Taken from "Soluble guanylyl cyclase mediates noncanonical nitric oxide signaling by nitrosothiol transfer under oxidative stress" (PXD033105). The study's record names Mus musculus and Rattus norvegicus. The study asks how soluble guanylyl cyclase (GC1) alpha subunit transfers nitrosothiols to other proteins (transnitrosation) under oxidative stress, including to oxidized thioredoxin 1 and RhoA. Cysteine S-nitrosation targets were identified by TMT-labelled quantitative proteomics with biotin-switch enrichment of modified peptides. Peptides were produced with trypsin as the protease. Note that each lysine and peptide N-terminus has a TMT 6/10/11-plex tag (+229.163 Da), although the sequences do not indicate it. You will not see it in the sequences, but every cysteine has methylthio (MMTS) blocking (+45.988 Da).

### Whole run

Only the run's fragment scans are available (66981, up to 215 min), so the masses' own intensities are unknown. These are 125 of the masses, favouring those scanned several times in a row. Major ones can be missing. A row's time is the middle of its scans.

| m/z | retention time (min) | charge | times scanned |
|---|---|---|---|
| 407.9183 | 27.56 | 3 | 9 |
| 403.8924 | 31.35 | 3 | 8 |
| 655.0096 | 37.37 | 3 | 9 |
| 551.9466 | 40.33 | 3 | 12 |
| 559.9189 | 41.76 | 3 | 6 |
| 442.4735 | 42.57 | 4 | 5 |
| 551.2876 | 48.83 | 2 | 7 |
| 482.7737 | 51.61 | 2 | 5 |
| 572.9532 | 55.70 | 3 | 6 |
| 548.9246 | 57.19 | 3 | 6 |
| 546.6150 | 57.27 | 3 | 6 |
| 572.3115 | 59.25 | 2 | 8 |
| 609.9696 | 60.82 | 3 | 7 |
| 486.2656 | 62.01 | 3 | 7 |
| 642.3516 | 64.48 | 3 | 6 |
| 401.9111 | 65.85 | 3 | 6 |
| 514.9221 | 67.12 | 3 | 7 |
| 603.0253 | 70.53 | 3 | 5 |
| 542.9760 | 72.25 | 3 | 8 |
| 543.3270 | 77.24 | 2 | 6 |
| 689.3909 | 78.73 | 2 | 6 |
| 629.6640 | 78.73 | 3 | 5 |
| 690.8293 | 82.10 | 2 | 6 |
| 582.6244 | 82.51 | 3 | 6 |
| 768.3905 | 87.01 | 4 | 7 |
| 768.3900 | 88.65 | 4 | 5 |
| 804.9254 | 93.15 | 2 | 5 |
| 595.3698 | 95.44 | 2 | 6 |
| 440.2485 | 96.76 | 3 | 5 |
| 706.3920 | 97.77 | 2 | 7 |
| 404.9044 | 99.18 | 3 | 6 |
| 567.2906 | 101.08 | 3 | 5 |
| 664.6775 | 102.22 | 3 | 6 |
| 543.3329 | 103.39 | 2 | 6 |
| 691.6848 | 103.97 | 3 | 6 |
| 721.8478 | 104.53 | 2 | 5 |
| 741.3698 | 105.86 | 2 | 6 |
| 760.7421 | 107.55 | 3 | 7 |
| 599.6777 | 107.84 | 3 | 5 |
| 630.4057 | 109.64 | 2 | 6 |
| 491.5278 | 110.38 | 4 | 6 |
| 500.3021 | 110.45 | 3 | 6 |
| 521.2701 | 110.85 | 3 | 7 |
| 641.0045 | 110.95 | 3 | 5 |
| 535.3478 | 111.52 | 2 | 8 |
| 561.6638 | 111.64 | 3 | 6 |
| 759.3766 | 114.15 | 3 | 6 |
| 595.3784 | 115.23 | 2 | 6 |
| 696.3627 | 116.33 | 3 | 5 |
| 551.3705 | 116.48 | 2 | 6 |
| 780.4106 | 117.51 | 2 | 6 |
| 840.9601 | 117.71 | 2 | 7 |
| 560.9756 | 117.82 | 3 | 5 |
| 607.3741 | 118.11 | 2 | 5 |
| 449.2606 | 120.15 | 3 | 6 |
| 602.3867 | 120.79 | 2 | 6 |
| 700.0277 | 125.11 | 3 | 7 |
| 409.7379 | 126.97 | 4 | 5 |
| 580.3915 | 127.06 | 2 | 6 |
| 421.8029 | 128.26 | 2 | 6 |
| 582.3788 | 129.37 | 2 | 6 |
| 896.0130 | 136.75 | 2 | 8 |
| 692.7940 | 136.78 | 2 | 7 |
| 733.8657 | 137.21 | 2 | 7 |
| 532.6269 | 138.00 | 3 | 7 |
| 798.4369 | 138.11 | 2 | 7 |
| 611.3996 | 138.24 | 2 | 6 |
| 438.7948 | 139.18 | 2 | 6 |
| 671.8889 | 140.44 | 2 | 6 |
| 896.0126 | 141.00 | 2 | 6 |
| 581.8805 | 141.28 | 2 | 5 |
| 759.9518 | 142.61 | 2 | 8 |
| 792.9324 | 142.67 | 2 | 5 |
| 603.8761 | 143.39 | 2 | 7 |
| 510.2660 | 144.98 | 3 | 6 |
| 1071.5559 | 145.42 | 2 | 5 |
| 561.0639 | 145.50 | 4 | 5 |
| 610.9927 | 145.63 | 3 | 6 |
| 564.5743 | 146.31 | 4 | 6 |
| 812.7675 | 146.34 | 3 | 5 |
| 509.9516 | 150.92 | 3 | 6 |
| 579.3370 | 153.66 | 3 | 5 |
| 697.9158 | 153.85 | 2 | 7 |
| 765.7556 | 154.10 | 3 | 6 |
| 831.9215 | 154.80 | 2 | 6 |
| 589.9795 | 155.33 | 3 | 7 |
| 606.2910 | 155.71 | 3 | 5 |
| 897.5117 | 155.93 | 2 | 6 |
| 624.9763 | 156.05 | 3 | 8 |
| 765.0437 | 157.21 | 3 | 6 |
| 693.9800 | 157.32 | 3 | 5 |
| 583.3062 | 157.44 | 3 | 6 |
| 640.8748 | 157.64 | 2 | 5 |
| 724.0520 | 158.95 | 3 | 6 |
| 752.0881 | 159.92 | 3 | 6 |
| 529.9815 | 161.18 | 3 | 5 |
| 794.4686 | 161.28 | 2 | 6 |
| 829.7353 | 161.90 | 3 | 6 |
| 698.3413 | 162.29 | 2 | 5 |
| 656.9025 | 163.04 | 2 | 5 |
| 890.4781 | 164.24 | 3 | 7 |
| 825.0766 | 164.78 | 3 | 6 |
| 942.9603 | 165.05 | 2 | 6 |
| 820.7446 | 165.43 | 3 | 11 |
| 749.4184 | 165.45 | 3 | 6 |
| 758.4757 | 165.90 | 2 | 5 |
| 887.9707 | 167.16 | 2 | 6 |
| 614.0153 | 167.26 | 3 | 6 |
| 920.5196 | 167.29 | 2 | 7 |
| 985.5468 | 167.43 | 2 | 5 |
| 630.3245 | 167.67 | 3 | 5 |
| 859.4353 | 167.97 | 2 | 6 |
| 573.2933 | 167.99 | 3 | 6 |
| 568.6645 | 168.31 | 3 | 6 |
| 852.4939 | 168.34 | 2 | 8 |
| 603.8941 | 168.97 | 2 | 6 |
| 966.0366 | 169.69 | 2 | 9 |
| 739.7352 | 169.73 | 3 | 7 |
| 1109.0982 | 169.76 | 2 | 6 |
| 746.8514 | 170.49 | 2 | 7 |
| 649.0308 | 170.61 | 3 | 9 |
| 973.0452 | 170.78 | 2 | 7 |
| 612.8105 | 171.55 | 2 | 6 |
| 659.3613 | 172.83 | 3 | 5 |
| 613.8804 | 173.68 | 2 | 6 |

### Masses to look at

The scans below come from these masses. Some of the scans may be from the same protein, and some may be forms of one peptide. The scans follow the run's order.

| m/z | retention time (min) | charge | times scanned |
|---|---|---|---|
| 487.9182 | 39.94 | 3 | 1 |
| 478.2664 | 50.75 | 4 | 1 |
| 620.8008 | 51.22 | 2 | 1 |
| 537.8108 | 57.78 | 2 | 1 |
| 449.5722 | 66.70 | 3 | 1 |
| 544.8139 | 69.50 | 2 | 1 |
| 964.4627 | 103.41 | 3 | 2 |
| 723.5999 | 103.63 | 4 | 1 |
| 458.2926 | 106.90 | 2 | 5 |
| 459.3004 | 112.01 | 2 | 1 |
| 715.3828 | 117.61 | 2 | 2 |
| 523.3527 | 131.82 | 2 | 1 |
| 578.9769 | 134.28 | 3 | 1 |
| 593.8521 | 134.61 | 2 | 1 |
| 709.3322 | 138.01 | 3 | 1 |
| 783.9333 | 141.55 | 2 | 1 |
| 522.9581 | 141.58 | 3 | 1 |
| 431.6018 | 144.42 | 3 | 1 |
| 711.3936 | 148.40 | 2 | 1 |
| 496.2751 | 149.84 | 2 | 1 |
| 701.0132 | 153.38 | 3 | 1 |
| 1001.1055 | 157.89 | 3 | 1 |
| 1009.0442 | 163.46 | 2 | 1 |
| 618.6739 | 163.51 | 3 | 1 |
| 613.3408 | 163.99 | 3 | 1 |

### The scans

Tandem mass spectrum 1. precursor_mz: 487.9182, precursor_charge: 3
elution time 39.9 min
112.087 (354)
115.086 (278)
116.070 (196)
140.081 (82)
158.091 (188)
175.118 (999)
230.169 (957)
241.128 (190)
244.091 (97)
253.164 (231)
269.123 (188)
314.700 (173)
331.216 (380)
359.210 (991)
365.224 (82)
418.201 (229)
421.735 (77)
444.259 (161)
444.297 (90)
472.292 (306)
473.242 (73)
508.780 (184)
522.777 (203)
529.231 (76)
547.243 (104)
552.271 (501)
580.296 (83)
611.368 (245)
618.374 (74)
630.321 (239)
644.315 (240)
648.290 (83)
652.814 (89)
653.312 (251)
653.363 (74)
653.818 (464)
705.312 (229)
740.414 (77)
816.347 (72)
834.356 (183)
Fragment assignments: 112.087 (imm. R-NH3) | 158.091 (y1-NH3+) | 175.118 (y1+) | 230.169 (whole tag) | 244.091 (EN internal) | 314.700 (b3++) | 331.216 (a1+) | 359.210 (b1+) | 418.201 (y3+) | 444.297 (a2+) | 472.292 (b2+) | 522.777 (b7++) | 529.231 (y4-H2O+) | 547.243 (y4+) | 552.271 (y9++) | 611.368 (b3-NH3+) | 644.315 (b9++) | 648.290 (y5+) | 705.312 (y6+) | 740.414 (b4-NH3+) | 816.347 (y7-H2O+) | 834.356 (y7+)
Putative IDs:
  ELREGTENER (prob. 99%)

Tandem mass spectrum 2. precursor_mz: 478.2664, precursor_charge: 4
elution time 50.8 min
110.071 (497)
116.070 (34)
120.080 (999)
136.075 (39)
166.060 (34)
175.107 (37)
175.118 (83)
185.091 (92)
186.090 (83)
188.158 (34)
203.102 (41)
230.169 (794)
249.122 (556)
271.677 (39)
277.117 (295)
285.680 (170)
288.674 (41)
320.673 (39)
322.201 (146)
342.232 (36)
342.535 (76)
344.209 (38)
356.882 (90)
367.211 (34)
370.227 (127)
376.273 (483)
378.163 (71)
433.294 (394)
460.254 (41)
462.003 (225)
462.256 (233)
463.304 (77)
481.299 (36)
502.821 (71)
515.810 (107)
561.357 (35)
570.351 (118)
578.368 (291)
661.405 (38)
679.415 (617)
Fragment assignments: no assignments
Putative IDs: no confident match

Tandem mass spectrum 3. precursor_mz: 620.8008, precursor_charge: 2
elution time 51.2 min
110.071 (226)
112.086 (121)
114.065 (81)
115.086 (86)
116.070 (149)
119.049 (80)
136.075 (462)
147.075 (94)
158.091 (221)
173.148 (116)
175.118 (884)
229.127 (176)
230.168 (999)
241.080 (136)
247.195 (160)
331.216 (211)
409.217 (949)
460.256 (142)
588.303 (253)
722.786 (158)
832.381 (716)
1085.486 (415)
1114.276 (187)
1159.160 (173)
Fragment assignments: 112.086 (imm. R-NH3) | 136.075 (imm. Y) | 158.091 (y1-NH3+) | 175.118 (y1+) | 229.127 (y2-NH3+) | 230.168 (whole tag) | 331.216 (b1+) | 409.217 (y3+) | 460.256 (b2+) | 832.381 (b5+)
Putative IDs:
  TEQEDYAR (prob. 95%)

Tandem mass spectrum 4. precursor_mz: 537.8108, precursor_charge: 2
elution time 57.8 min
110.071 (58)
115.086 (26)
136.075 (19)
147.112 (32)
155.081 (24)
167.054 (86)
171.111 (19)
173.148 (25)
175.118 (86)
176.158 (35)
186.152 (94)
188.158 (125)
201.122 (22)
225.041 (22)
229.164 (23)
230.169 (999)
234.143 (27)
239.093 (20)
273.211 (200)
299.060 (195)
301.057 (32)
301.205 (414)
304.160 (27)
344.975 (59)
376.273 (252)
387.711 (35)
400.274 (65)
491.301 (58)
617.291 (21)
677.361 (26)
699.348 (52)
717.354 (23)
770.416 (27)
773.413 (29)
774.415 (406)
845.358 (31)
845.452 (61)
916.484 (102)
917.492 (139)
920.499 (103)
Fragment assignments: no assignments
Putative IDs: no reliable match

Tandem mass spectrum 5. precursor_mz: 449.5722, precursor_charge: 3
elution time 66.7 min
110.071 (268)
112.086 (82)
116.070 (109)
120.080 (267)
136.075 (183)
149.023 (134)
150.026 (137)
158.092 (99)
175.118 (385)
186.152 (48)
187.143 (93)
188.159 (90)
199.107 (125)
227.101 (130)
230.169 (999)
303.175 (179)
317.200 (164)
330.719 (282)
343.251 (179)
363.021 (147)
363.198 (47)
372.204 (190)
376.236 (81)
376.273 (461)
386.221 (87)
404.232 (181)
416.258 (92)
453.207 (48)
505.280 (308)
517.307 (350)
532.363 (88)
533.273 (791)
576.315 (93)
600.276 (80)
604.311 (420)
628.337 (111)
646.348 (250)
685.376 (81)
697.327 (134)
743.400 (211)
Fragment assignments: 112.086 (imm. R-NH3) | 158.092 (y1-NH3+) | 175.118 (y1+) | 199.107 (PE-CO internal) | 227.101 (PE internal) | 230.169 (whole tag) | 303.175 (y2+) | 317.200 (b1+) | 363.198 (y6-H2O++) | 372.204 (y6++) | 376.236 (a2+) | 386.221 (b2-H2O+) | 404.232 (b2+) | 416.258 (y3+) | 505.280 (a3+) | 517.307 (y4+) | 533.273 (b3+) | 576.315 (a4+) | 604.311 (b4+) | 628.337 (y5-H2O+) | 646.348 (y5+) | 743.400 (y6+)
Putative IDs:
  SSEAPETLQR (prob. 99%)

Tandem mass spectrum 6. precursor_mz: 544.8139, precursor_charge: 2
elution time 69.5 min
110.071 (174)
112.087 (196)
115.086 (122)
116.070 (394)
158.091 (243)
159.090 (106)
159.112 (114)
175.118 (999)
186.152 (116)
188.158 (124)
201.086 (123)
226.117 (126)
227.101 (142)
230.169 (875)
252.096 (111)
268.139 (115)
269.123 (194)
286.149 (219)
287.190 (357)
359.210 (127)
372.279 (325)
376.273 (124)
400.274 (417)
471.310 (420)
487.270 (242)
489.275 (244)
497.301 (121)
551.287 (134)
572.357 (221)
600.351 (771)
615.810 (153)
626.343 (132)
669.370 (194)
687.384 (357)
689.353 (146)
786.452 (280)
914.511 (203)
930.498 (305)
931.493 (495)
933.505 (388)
Fragment assignments: 112.087 (imm. R-NH3) | 158.091 (y1-NH3+) | 175.118 (y1+) | 201.086 (AE internal) | 230.169 (whole tag) | 286.149 (y2-NH3+) | 287.190 (b1+) | 372.279 (a2+) | 400.274 (b2+) | 471.310 (b3+) | 489.275 (y4+) | 572.357 (a4+) | 600.351 (b4+) | 669.370 (b5-H2O+) | 687.384 (b5+) | 689.353 (y6+) | 786.452 (b6+) | 914.511 (b7+)
Putative IDs:
  GLAESVQR (prob. 99%)

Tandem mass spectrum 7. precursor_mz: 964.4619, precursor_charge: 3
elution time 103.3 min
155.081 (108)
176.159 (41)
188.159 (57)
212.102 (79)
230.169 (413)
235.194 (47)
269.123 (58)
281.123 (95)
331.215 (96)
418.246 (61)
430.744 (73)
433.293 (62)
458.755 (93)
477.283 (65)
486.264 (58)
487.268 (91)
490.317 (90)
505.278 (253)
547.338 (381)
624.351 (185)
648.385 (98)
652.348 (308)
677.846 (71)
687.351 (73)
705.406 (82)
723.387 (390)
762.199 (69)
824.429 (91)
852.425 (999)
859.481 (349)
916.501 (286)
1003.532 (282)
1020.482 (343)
Fragment assignments: 155.081 (PG internal) | 212.102 (PGG internal) | 230.169 (whole tag) | 269.123 (PGGG internal) | 331.215 (b1+) | 418.246 (b2+) | 433.293 (y2+) | 458.755 (y9++) | 477.283 (a3+) | 487.268 (b3-H2O+) | 490.317 (y3+) | 505.278 (b3+) | 547.338 (y4+) | 624.351 (a4+) | 648.385 (y5+) | 652.348 (b4+) | 677.846 (y15-H2O++) | 705.406 (y6+) | 723.387 (b5+) | 824.429 (a6+) | 852.425 (b6+) | 859.481 (y8+) | 916.501 (y9+) | 1003.532 (y10+) | 1020.482 (y26++)
Putative IDs:
  TSSFAEPGGGGGGGGGGPGGSASGPGGTGGGK (prob. 90%)

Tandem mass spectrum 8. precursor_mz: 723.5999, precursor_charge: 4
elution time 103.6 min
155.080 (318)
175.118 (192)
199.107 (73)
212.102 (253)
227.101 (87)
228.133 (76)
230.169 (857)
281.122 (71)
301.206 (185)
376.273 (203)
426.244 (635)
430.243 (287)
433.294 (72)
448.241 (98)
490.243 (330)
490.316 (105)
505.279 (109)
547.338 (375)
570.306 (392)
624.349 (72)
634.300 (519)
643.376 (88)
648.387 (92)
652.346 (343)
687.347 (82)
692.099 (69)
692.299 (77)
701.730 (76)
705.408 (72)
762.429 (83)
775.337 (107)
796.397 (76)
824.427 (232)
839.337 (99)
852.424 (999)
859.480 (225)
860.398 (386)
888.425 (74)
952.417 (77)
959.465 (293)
Same neutral mass as scan 7, at another charge and at about the same time. Recurring here: that scan's b4+, b6+, y2+, y3+, y4+, y5+, y6+ and y8+.
Fragment assignments: 212.102 (PGG internal) | 230.169 (whole tag) | 376.273 (y1+) | 430.243 (y8++) | 433.294 (y2+) | 490.316 (y3+) | 505.279 (b3+) | 547.338 (y4+) | 624.349 (a4+) | 648.387 (y5+) | 652.346 (b4+) | 705.408 (y6+) | 762.429 (y7+) | 824.427 (a6+) | 852.424 (b6+) | 859.480 (y8+)
Putative IDs:
  TSSFAEPGGGGGGGGGGPGGSASGPGGTGGGK (prob. 90%)

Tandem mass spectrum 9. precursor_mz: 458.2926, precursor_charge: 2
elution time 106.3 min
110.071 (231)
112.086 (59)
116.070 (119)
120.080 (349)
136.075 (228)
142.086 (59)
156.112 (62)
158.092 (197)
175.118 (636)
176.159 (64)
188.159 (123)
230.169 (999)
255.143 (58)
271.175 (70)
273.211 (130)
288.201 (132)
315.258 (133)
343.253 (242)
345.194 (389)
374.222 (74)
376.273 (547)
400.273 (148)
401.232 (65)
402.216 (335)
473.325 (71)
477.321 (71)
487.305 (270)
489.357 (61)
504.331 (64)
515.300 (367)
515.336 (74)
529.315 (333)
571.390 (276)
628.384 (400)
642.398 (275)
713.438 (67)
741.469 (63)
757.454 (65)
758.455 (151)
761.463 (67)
Fragment assignments: no assignments
Putative IDs: no peptide assigned

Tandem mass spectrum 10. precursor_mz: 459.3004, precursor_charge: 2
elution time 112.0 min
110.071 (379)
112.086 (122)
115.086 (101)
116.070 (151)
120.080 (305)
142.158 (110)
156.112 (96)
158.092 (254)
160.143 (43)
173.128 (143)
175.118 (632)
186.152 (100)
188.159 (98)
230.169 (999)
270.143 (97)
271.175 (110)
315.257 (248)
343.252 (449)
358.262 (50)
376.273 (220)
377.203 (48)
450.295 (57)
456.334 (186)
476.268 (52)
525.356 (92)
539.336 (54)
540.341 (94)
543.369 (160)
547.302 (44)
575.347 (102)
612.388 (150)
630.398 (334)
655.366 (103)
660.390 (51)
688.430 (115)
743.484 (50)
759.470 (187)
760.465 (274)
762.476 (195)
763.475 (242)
Fragment assignments: no assignments
Putative IDs: unassigned

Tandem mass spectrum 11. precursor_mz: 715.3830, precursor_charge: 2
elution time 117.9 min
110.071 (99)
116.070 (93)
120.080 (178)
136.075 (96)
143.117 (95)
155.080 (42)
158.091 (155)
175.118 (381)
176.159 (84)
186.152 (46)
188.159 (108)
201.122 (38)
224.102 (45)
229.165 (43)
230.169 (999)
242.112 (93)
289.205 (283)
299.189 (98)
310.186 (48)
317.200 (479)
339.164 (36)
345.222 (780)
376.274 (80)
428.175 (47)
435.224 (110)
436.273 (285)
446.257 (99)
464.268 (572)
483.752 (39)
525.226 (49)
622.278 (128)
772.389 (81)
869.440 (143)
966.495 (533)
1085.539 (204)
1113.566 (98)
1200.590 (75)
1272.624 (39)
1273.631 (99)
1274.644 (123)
Fragment assignments: 120.080 (imm. F) | 155.080 (PG internal) | 158.091 (y1-NH3+) | 175.118 (y1+) | 224.102 (PGS-H2O internal) | 230.169 (whole tag) | 242.112 (PGS internal) | 289.205 (a1+) | 317.200 (b1+) | 339.164 (PPGS internal) | 345.222 (y3+) | 428.175 (PGSAD internal) | 435.224 (y9++) | 436.273 (a2+) | 446.257 (b2-H2O+) | 464.268 (b2+) | 483.752 (y10++) | 525.226 (PPGSAD internal) | 772.389 (y8+) | 869.440 (y9+) | 966.495 (y10+) | 1085.539 (b9+) | 1113.566 (y11+)
Putative IDs:
  SFPPPGSADGLR (prob. 99%)

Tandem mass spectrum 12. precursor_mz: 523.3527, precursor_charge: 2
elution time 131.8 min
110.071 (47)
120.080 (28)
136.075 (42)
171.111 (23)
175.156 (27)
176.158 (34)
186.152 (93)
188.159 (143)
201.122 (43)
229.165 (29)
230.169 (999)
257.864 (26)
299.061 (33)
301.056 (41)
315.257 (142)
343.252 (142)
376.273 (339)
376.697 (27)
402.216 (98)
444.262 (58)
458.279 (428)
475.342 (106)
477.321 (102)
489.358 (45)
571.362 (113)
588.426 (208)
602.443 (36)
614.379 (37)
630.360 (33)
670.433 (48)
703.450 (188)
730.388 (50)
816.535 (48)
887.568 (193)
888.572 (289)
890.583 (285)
Fragment assignments: no assignments
Putative IDs: unidentified

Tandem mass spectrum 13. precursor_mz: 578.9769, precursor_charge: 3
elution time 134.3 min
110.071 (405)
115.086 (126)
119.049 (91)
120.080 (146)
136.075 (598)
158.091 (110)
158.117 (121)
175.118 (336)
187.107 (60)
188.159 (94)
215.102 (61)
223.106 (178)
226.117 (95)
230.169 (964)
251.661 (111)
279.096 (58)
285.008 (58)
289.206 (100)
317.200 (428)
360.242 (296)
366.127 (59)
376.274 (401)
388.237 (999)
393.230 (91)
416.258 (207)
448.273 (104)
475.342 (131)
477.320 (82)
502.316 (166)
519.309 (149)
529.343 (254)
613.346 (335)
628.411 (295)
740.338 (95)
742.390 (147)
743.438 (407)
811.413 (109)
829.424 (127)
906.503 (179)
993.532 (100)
Fragment assignments: 136.075 (imm. Y) | 158.091 (y1-NH3+) | 175.118 (y1+) | 187.107 (DV-CO internal) | 215.102 (DV internal) | 226.117 (PQ internal) | 230.169 (whole tag) | 279.096 (YD internal) | 289.206 (a1+) | 317.200 (b1+) | 360.242 (a2+) | 366.127 (SYD internal) | 388.237 (b2+) | 416.258 (y3+) | 529.343 (y4+) | 613.346 (b4+) | 628.411 (y5+) | 742.390 (b5+) | 743.438 (y6+) | 811.413 (b6-H2O+) | 829.424 (b6+) | 906.503 (y7+) | 993.532 (y8+)
Putative IDs:
  SAPQESYDVILQR (prob. 99%)

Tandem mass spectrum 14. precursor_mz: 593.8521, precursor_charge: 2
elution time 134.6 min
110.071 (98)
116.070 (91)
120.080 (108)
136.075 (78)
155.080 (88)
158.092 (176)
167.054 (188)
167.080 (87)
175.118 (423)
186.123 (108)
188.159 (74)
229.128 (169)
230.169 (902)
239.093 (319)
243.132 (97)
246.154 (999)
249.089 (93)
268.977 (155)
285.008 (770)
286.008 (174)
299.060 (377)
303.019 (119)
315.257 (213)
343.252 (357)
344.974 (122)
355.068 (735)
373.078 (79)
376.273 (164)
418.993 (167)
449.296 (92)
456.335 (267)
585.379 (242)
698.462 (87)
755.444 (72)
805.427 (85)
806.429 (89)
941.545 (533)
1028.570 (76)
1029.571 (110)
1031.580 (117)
Fragment assignments: 158.092 (y1-NH3+) | 175.118 (y1+) | 229.128 (y2-NH3+) | 230.169 (whole tag) | 246.154 (y2+) | 315.257 (a1+) | 343.252 (b1+) | 456.335 (b2+) | 585.379 (b3+) | 698.462 (b4+) | 941.545 (b6+)
Putative IDs:
  LLELQDAR (prob. 99%)

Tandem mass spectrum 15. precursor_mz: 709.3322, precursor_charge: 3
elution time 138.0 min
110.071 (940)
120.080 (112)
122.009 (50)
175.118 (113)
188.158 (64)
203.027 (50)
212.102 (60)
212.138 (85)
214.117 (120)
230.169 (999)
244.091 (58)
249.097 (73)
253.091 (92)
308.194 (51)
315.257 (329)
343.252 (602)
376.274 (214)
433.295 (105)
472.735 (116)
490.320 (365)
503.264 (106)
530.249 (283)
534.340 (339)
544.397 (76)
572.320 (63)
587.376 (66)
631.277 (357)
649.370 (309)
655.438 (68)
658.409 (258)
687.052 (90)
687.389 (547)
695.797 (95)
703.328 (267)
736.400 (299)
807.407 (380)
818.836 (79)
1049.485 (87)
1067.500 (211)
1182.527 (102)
Fragment assignments: 110.071 (imm. H) | 120.080 (imm. F) | 230.169 (whole tag) | 253.091 (HD internal) | 315.257 (a1+) | 343.252 (b1+) | 376.274 (y1+) | 433.295 (y2+) | 472.735 (b6++) | 490.320 (b2+) | 530.249 (b7++) | 534.340 (y3+) | 587.376 (b3+) | 631.277 (b9++) | 649.370 (y4+) | 658.409 (b4+) | 695.797 (b10++) | 703.328 (precursor-H2O+++) | 736.400 (y5+) | 807.407 (b5+) | 818.836 (y13++) | 1049.485 (y8-H2O+) | 1067.500 (y8+) | 1182.527 (y9+)
Putative IDs:
  LFPACHDSDESDTGK (prob. 99%)

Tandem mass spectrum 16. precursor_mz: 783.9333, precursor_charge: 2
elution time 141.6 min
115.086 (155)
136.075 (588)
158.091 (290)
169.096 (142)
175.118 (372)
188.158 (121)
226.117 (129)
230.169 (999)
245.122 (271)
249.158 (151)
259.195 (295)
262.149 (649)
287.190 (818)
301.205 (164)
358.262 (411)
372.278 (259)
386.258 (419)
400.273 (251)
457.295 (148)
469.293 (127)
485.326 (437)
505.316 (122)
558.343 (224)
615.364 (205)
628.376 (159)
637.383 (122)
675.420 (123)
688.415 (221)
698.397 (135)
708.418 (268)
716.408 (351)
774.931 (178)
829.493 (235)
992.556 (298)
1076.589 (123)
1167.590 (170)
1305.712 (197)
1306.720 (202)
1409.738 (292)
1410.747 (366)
Fragment assignments: 136.075 (imm. Y) | 158.091 (y1-NH3+) | 175.118 (y1+) | 230.169 (whole tag) | 245.122 (y2-NH3+) | 259.195 (a1+) | 262.149 (y2+) | 287.190 (b1+) | 372.278 (a2+) | 400.273 (b2+) | 457.295 (b3+) | 558.343 (b4+) | 615.364 (b5+) | 688.415 (a6+) | 698.397 (b6-H2O+) | 716.408 (b6+) | 774.931 (precursor-H2O++) | 829.493 (b7+) | 992.556 (b8+) | 1167.590 (y11+) | 1305.712 (b11+) | 1306.720 (b11+ 13C)
Putative IDs:
  GLGTGTLYIAESR (prob. 99%)

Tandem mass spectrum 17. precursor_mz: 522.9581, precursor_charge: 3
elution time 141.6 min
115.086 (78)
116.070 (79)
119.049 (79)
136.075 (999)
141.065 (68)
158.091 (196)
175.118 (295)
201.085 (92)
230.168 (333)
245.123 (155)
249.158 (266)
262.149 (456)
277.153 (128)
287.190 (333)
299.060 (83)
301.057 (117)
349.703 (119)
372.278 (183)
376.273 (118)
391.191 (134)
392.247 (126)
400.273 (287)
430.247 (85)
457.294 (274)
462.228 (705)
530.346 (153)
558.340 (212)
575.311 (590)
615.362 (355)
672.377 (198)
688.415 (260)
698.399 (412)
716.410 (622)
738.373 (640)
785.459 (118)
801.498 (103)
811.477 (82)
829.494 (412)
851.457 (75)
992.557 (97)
Same neutral mass as scan 16, in a different charge state and at about the same time. The peaks in common include that scan's b3+, b4+, b5+, b6+, b7+, b8+, y1+ and y2+.
Fragment assignments: 136.075 (imm. Y) | 158.091 (y1-NH3+) | 175.118 (y1+) | 201.085 (AE internal) | 230.168 (whole tag) | 245.123 (y2-NH3+) | 249.158 (LY-CO internal) | 262.149 (y2+) | 277.153 (LY internal) | 287.190 (b1+) | 372.278 (a2+) | 391.191 (y3+) | 400.273 (b2+) | 457.294 (b3+) | 462.228 (y4+) | 530.346 (a4+) | 558.340 (b4+) | 575.311 (y5+) | 615.362 (b5+) | 688.415 (a6+) | 698.399 (b6-H2O+) | 716.410 (b6+) | 738.373 (y6+) | 801.498 (a7+) | 811.477 (b7-H2O+) | 829.494 (b7+) | 851.457 (y7+) | 992.557 (b8+)
Putative IDs:
  GLGTGTLYIAESR (prob. 99%)

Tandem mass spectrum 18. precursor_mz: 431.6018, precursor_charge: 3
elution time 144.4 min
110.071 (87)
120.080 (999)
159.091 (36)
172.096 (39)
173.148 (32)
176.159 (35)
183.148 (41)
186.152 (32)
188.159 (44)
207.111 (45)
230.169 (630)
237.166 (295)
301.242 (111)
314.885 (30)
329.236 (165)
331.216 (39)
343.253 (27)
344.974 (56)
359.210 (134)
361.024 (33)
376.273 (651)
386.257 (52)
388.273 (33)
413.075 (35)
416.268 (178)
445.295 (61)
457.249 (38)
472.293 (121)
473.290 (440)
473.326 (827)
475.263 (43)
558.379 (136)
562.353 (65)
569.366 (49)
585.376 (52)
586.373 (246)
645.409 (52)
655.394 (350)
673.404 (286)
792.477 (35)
Fragment assignments: 120.080 (imm. F) | 230.169 (whole tag) | 237.166 (y2++) | 301.242 (a1+) | 329.236 (b1+) | 376.273 (y1+) | 388.273 (a2+) | 416.268 (b2+) | 445.295 (a3+) | 473.290 (b3+) | 473.326 (y2+) | 558.379 (a4+) | 586.373 (b4+) | 645.409 (a5+) | 655.394 (b5-H2O+) | 673.404 (b5+)
Putative IDs:
  VSGISFPK (prob. 99%)

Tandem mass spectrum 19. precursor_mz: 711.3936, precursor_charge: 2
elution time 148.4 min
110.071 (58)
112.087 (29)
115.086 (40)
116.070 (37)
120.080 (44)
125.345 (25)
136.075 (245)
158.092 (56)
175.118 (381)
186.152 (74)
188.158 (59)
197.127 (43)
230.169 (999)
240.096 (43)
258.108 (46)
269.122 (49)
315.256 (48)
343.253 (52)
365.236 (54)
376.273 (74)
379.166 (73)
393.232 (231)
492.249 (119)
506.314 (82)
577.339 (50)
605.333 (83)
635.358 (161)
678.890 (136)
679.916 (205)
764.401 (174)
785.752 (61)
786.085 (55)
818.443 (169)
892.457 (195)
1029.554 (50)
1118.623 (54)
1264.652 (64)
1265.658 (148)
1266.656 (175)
Fragment assignments: 112.087 (imm. R-NH3) | 136.075 (imm. Y) | 158.092 (y1-NH3+) | 175.118 (y1+) | 230.169 (whole tag) | 365.236 (a1+) | 393.232 (b1+) | 506.314 (b2+) | 635.358 (b3+) | 764.401 (b4+) | 892.457 (b5+) | 1029.554 (y8+) | 1118.623 (b7+)
Putative IDs:
  YIEEQLLER (prob. 99%)

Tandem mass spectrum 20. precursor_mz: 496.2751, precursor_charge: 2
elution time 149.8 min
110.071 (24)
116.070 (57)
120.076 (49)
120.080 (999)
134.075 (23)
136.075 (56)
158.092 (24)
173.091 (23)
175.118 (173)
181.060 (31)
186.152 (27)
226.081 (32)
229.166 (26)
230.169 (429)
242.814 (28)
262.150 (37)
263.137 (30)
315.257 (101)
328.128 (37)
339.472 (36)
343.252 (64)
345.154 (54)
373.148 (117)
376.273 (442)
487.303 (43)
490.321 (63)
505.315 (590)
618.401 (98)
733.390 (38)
Fragment assignments: no assignments
Putative IDs: no reliable match

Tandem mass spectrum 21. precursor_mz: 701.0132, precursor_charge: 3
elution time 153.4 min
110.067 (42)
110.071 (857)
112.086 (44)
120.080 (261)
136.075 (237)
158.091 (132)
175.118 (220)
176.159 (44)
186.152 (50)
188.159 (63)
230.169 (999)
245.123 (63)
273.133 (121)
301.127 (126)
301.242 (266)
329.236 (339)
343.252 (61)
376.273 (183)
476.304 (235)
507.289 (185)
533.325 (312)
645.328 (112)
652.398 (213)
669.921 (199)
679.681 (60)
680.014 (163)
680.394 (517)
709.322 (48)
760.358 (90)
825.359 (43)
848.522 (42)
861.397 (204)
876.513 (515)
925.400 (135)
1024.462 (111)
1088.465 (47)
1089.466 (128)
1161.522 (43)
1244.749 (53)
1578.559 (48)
Fragment assignments: 110.071 (imm. H) | 112.086 (imm. R-NH3) | 120.080 (imm. F) | 136.075 (imm. Y) | 158.091 (y1-NH3+) | 175.118 (y1+) | 230.169 (whole tag) | 245.123 (y2-NH3+) | 273.133 (HY-CO internal) | 301.127 (HY internal) | 301.242 (a1+) | 329.236 (b1+) | 476.304 (b2+) | 507.289 (b7++) | 533.325 (b3+) | 645.328 (y6-CH4SO+) | 652.398 (a4+) | 679.681 (precursor-CH4SO+++) | 680.394 (b4+) | 709.322 (y6+) | 760.358 (y7-CH4SO+) | 848.522 (a6+) | 861.397 (y8-CH4SO+) | 876.513 (b6+) | 925.400 (y8+) | 1024.462 (y9-CH4SO+) | 1088.465 (y9+) | 1161.522 (y10-CH4SO+)
Putative IDs:
  VFGFPVHYTDVSNM(+15.99)SR (prob. 99%)

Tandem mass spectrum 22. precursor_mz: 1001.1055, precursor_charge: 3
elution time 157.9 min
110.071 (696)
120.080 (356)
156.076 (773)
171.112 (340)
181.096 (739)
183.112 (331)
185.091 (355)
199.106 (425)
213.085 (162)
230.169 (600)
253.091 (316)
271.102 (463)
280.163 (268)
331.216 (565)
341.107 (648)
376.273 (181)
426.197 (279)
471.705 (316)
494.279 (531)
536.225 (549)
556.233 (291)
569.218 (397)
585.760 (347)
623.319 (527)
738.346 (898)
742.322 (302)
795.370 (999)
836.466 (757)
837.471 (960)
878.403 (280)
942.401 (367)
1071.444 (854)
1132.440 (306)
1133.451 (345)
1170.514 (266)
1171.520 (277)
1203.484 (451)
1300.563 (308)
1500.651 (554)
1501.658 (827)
Fragment assignments: 110.071 (imm. H) | 120.080 (imm. F) | 156.076 (y1+) | 171.112 (VA internal) | 181.096 (TP-H2O internal) | 199.106 (TP internal) | 230.169 (whole tag) | 253.091 (y2-H2O+) | 271.102 (y2+) | 331.216 (b1+) | 494.279 (b2+) | 556.233 (y5+) | 623.319 (b3+) | 738.346 (b4+) | 742.322 (y14-NH3++) | 795.370 (b5+) | 878.403 (b6-CH4SO+) | 942.401 (b6+) | 1071.444 (b7+) | 1132.440 (y10+) | 1133.451 (y10+ 13C) | 1170.514 (b8+) | 1171.520 (b8+ 13C) | 1203.484 (y11+) | 1500.651 (y14+) | 1501.658 (b11+)
Putative IDs:
  TYEDGM(+15.99)EVETTPTVAGQFEDADVDH (prob. 99%)

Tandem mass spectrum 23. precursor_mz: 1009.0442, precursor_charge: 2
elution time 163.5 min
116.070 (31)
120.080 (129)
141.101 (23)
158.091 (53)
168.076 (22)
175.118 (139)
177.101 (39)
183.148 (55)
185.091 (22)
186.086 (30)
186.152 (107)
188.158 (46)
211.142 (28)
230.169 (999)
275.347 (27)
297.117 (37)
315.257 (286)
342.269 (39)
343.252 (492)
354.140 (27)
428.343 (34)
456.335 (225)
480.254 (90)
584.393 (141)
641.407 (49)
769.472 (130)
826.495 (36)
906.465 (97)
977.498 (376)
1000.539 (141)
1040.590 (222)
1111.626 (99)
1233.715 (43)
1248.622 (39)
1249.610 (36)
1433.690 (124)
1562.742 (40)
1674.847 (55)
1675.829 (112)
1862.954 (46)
Fragment assignments: 120.080 (imm. F) | 158.091 (y1-NH3+) | 175.118 (y1+) | 183.148 (PL-CO internal) | 186.086 (QG internal) | 211.142 (PL internal) | 230.169 (whole tag) | 315.257 (a1+) | 343.252 (b1+) | 428.343 (a2+) | 456.335 (b2+) | 480.254 (y4+) | 584.393 (b3+) | 641.407 (b4+) | 769.472 (b5+) | 826.495 (b6+) | 906.465 (y8+) | 977.498 (y9+) | 1000.539 (precursor-NH3++) | 1040.590 (b8+) | 1111.626 (b9+) | 1248.622 (y12+) | 1433.690 (y14+) | 1674.847 (y16+)
Putative IDs:
  IIQGQGVDAPLSETGFR (prob. 99%)

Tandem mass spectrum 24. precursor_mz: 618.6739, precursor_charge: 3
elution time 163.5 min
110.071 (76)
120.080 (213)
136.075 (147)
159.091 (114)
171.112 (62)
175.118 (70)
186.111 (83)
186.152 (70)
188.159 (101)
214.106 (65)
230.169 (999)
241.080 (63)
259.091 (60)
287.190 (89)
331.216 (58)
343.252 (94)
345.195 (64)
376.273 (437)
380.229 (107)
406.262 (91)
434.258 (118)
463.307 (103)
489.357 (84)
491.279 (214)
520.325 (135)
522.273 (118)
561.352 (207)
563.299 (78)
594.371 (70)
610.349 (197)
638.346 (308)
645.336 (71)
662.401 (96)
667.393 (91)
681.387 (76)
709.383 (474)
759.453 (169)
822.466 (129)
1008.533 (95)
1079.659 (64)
Fragment assignments: 120.080 (imm. F) | 230.169 (whole tag) | 287.190 (b1+) | 376.273 (y1+) | 380.229 (y5++) | 406.262 (a2+) | 434.258 (b2+) | 491.279 (b3+) | 561.352 (y3+) | 610.349 (a4+) | 638.346 (b4+) | 662.401 (y4+) | 681.387 (a5+) | 709.383 (b5+) | 759.453 (y5+) | 822.466 (b6+) | 1008.533 (b8+)
Putative IDs:
  GFGFAIADSPTGQK (prob. 99%)

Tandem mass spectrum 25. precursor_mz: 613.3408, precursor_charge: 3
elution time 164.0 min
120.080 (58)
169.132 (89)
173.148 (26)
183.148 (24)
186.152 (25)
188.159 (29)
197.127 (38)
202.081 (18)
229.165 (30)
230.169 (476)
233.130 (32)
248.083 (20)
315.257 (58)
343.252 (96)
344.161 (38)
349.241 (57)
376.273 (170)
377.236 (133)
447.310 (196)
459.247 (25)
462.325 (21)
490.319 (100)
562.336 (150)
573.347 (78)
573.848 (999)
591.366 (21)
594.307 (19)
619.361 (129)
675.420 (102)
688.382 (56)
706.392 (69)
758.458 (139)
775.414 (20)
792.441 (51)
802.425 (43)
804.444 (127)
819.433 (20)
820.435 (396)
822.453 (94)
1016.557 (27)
Fragment assignments: 120.080 (imm. F) | 169.132 (PV-CO internal) | 197.127 (PV internal) | 202.081 (SN internal) | 230.169 (whole tag) | 344.161 (PVM(+15.99) internal) | 349.241 (a1+) | 376.273 (y1+) | 377.236 (b1+) | 447.310 (y2+) | 462.325 (a2+) | 490.319 (b2+) | 562.336 (y3+) | 591.366 (a3+) | 619.361 (b3+) | 675.420 (y4+) | 688.382 (b4-H2O+) | 706.392 (b4+) | 758.458 (y5-CH4SO+) | 792.441 (a5+) | 802.425 (b5-H2O+) | 804.444 (y5-H2O+) | 820.435 (b5+) | 822.453 (y5+) | 1016.557 (b7+)
Putative IDs:
  FLESNPVM(+15.99)IDAK (prob. 99%)

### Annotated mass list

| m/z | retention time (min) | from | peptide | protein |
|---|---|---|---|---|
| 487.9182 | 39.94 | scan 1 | ELREGTENER | Stim1 |
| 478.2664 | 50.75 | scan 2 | unknown | - |
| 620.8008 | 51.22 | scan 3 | TEQEDYAR | Tars2 |
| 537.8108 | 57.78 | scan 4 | unknown | - |
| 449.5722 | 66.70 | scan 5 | SSEAPETLQR | Tars2 |
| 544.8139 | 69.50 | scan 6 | GLAESVQR | Tars2 |
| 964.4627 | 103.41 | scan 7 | TSSFAEPGGGGGGGGGGPGGSASGPGGTGGGK | Gsk3a |
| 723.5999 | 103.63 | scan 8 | TSSFAEPGGGGGGGGGGPGGSASGPGGTGGGK | Gsk3a |
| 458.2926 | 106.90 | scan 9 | unknown | - |
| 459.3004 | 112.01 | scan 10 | unknown | - |
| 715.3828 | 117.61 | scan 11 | SFPPPGSADGLR | Clns1a |
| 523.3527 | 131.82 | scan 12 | unknown | - |
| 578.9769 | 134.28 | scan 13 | SAPQESYDVILQR | Magi3 |
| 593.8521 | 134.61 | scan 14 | LLELQDAR | Tars2 |
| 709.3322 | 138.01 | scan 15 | LFPACHDSDESDTGK | Dnmt3a |
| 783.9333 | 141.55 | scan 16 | GLGTGTLYIAESR | Clns1a |
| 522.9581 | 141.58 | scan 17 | GLGTGTLYIAESR | Clns1a |
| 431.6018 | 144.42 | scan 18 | VSGISFPK | Tars2 |
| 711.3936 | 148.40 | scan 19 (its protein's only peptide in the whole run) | YIEEQLLER | Arl2bp (rests on one peptide) |
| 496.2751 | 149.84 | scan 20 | unknown | - |
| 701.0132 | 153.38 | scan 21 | VFGFPVHYTDVSNM(+15.99)SR | Dnmt3a |
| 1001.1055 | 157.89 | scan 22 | TYEDGM(+15.99)EVETTPTVAGQFEDADVDH | Clns1a |
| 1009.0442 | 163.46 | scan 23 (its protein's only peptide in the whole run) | IIQGQGVDAPLSETGFR | Tigar (rests on one peptide) |
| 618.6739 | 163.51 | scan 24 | GFGFAIADSPTGQK | Magi3 |
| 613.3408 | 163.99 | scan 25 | FLESNPVM(+15.99)IDAK | Dnmt3a |

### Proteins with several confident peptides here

- Scans 3, 5, 6, 14 and 18: 5 peptides of Threonine--tRNA ligase, mitochondrial (Tars2, Q68FW7, Rattus norvegicus). These scans cover residues 271-288, 628-635 and 700-715 of its 723 residues.
- Scans 11, 16, 17 and 22: 3 peptides of Methylosome subunit pICln (Clns1a, Q04753, Rattus norvegicus). These scans cover residues 6-17, 31-43 and 212-236 of its 236 residues.
- Scans 13 and 24: 2 peptides of Membrane-associated guanylate kinase, WW and PDZ domain-containing protein 3 (Magi3, Q9JK71, Rattus norvegicus). These scans cover residues 590-603 and 845-857 of its 1470 residues.
- Scans 15, 21 and 25: 3 peptides of DNA (cytosine-5)-methyltransferase 3A (Dnmt3a, Q1LZ53, Rattus norvegicus). These scans cover residues 379-393, 768-779 and 863-878 of its 908 residues.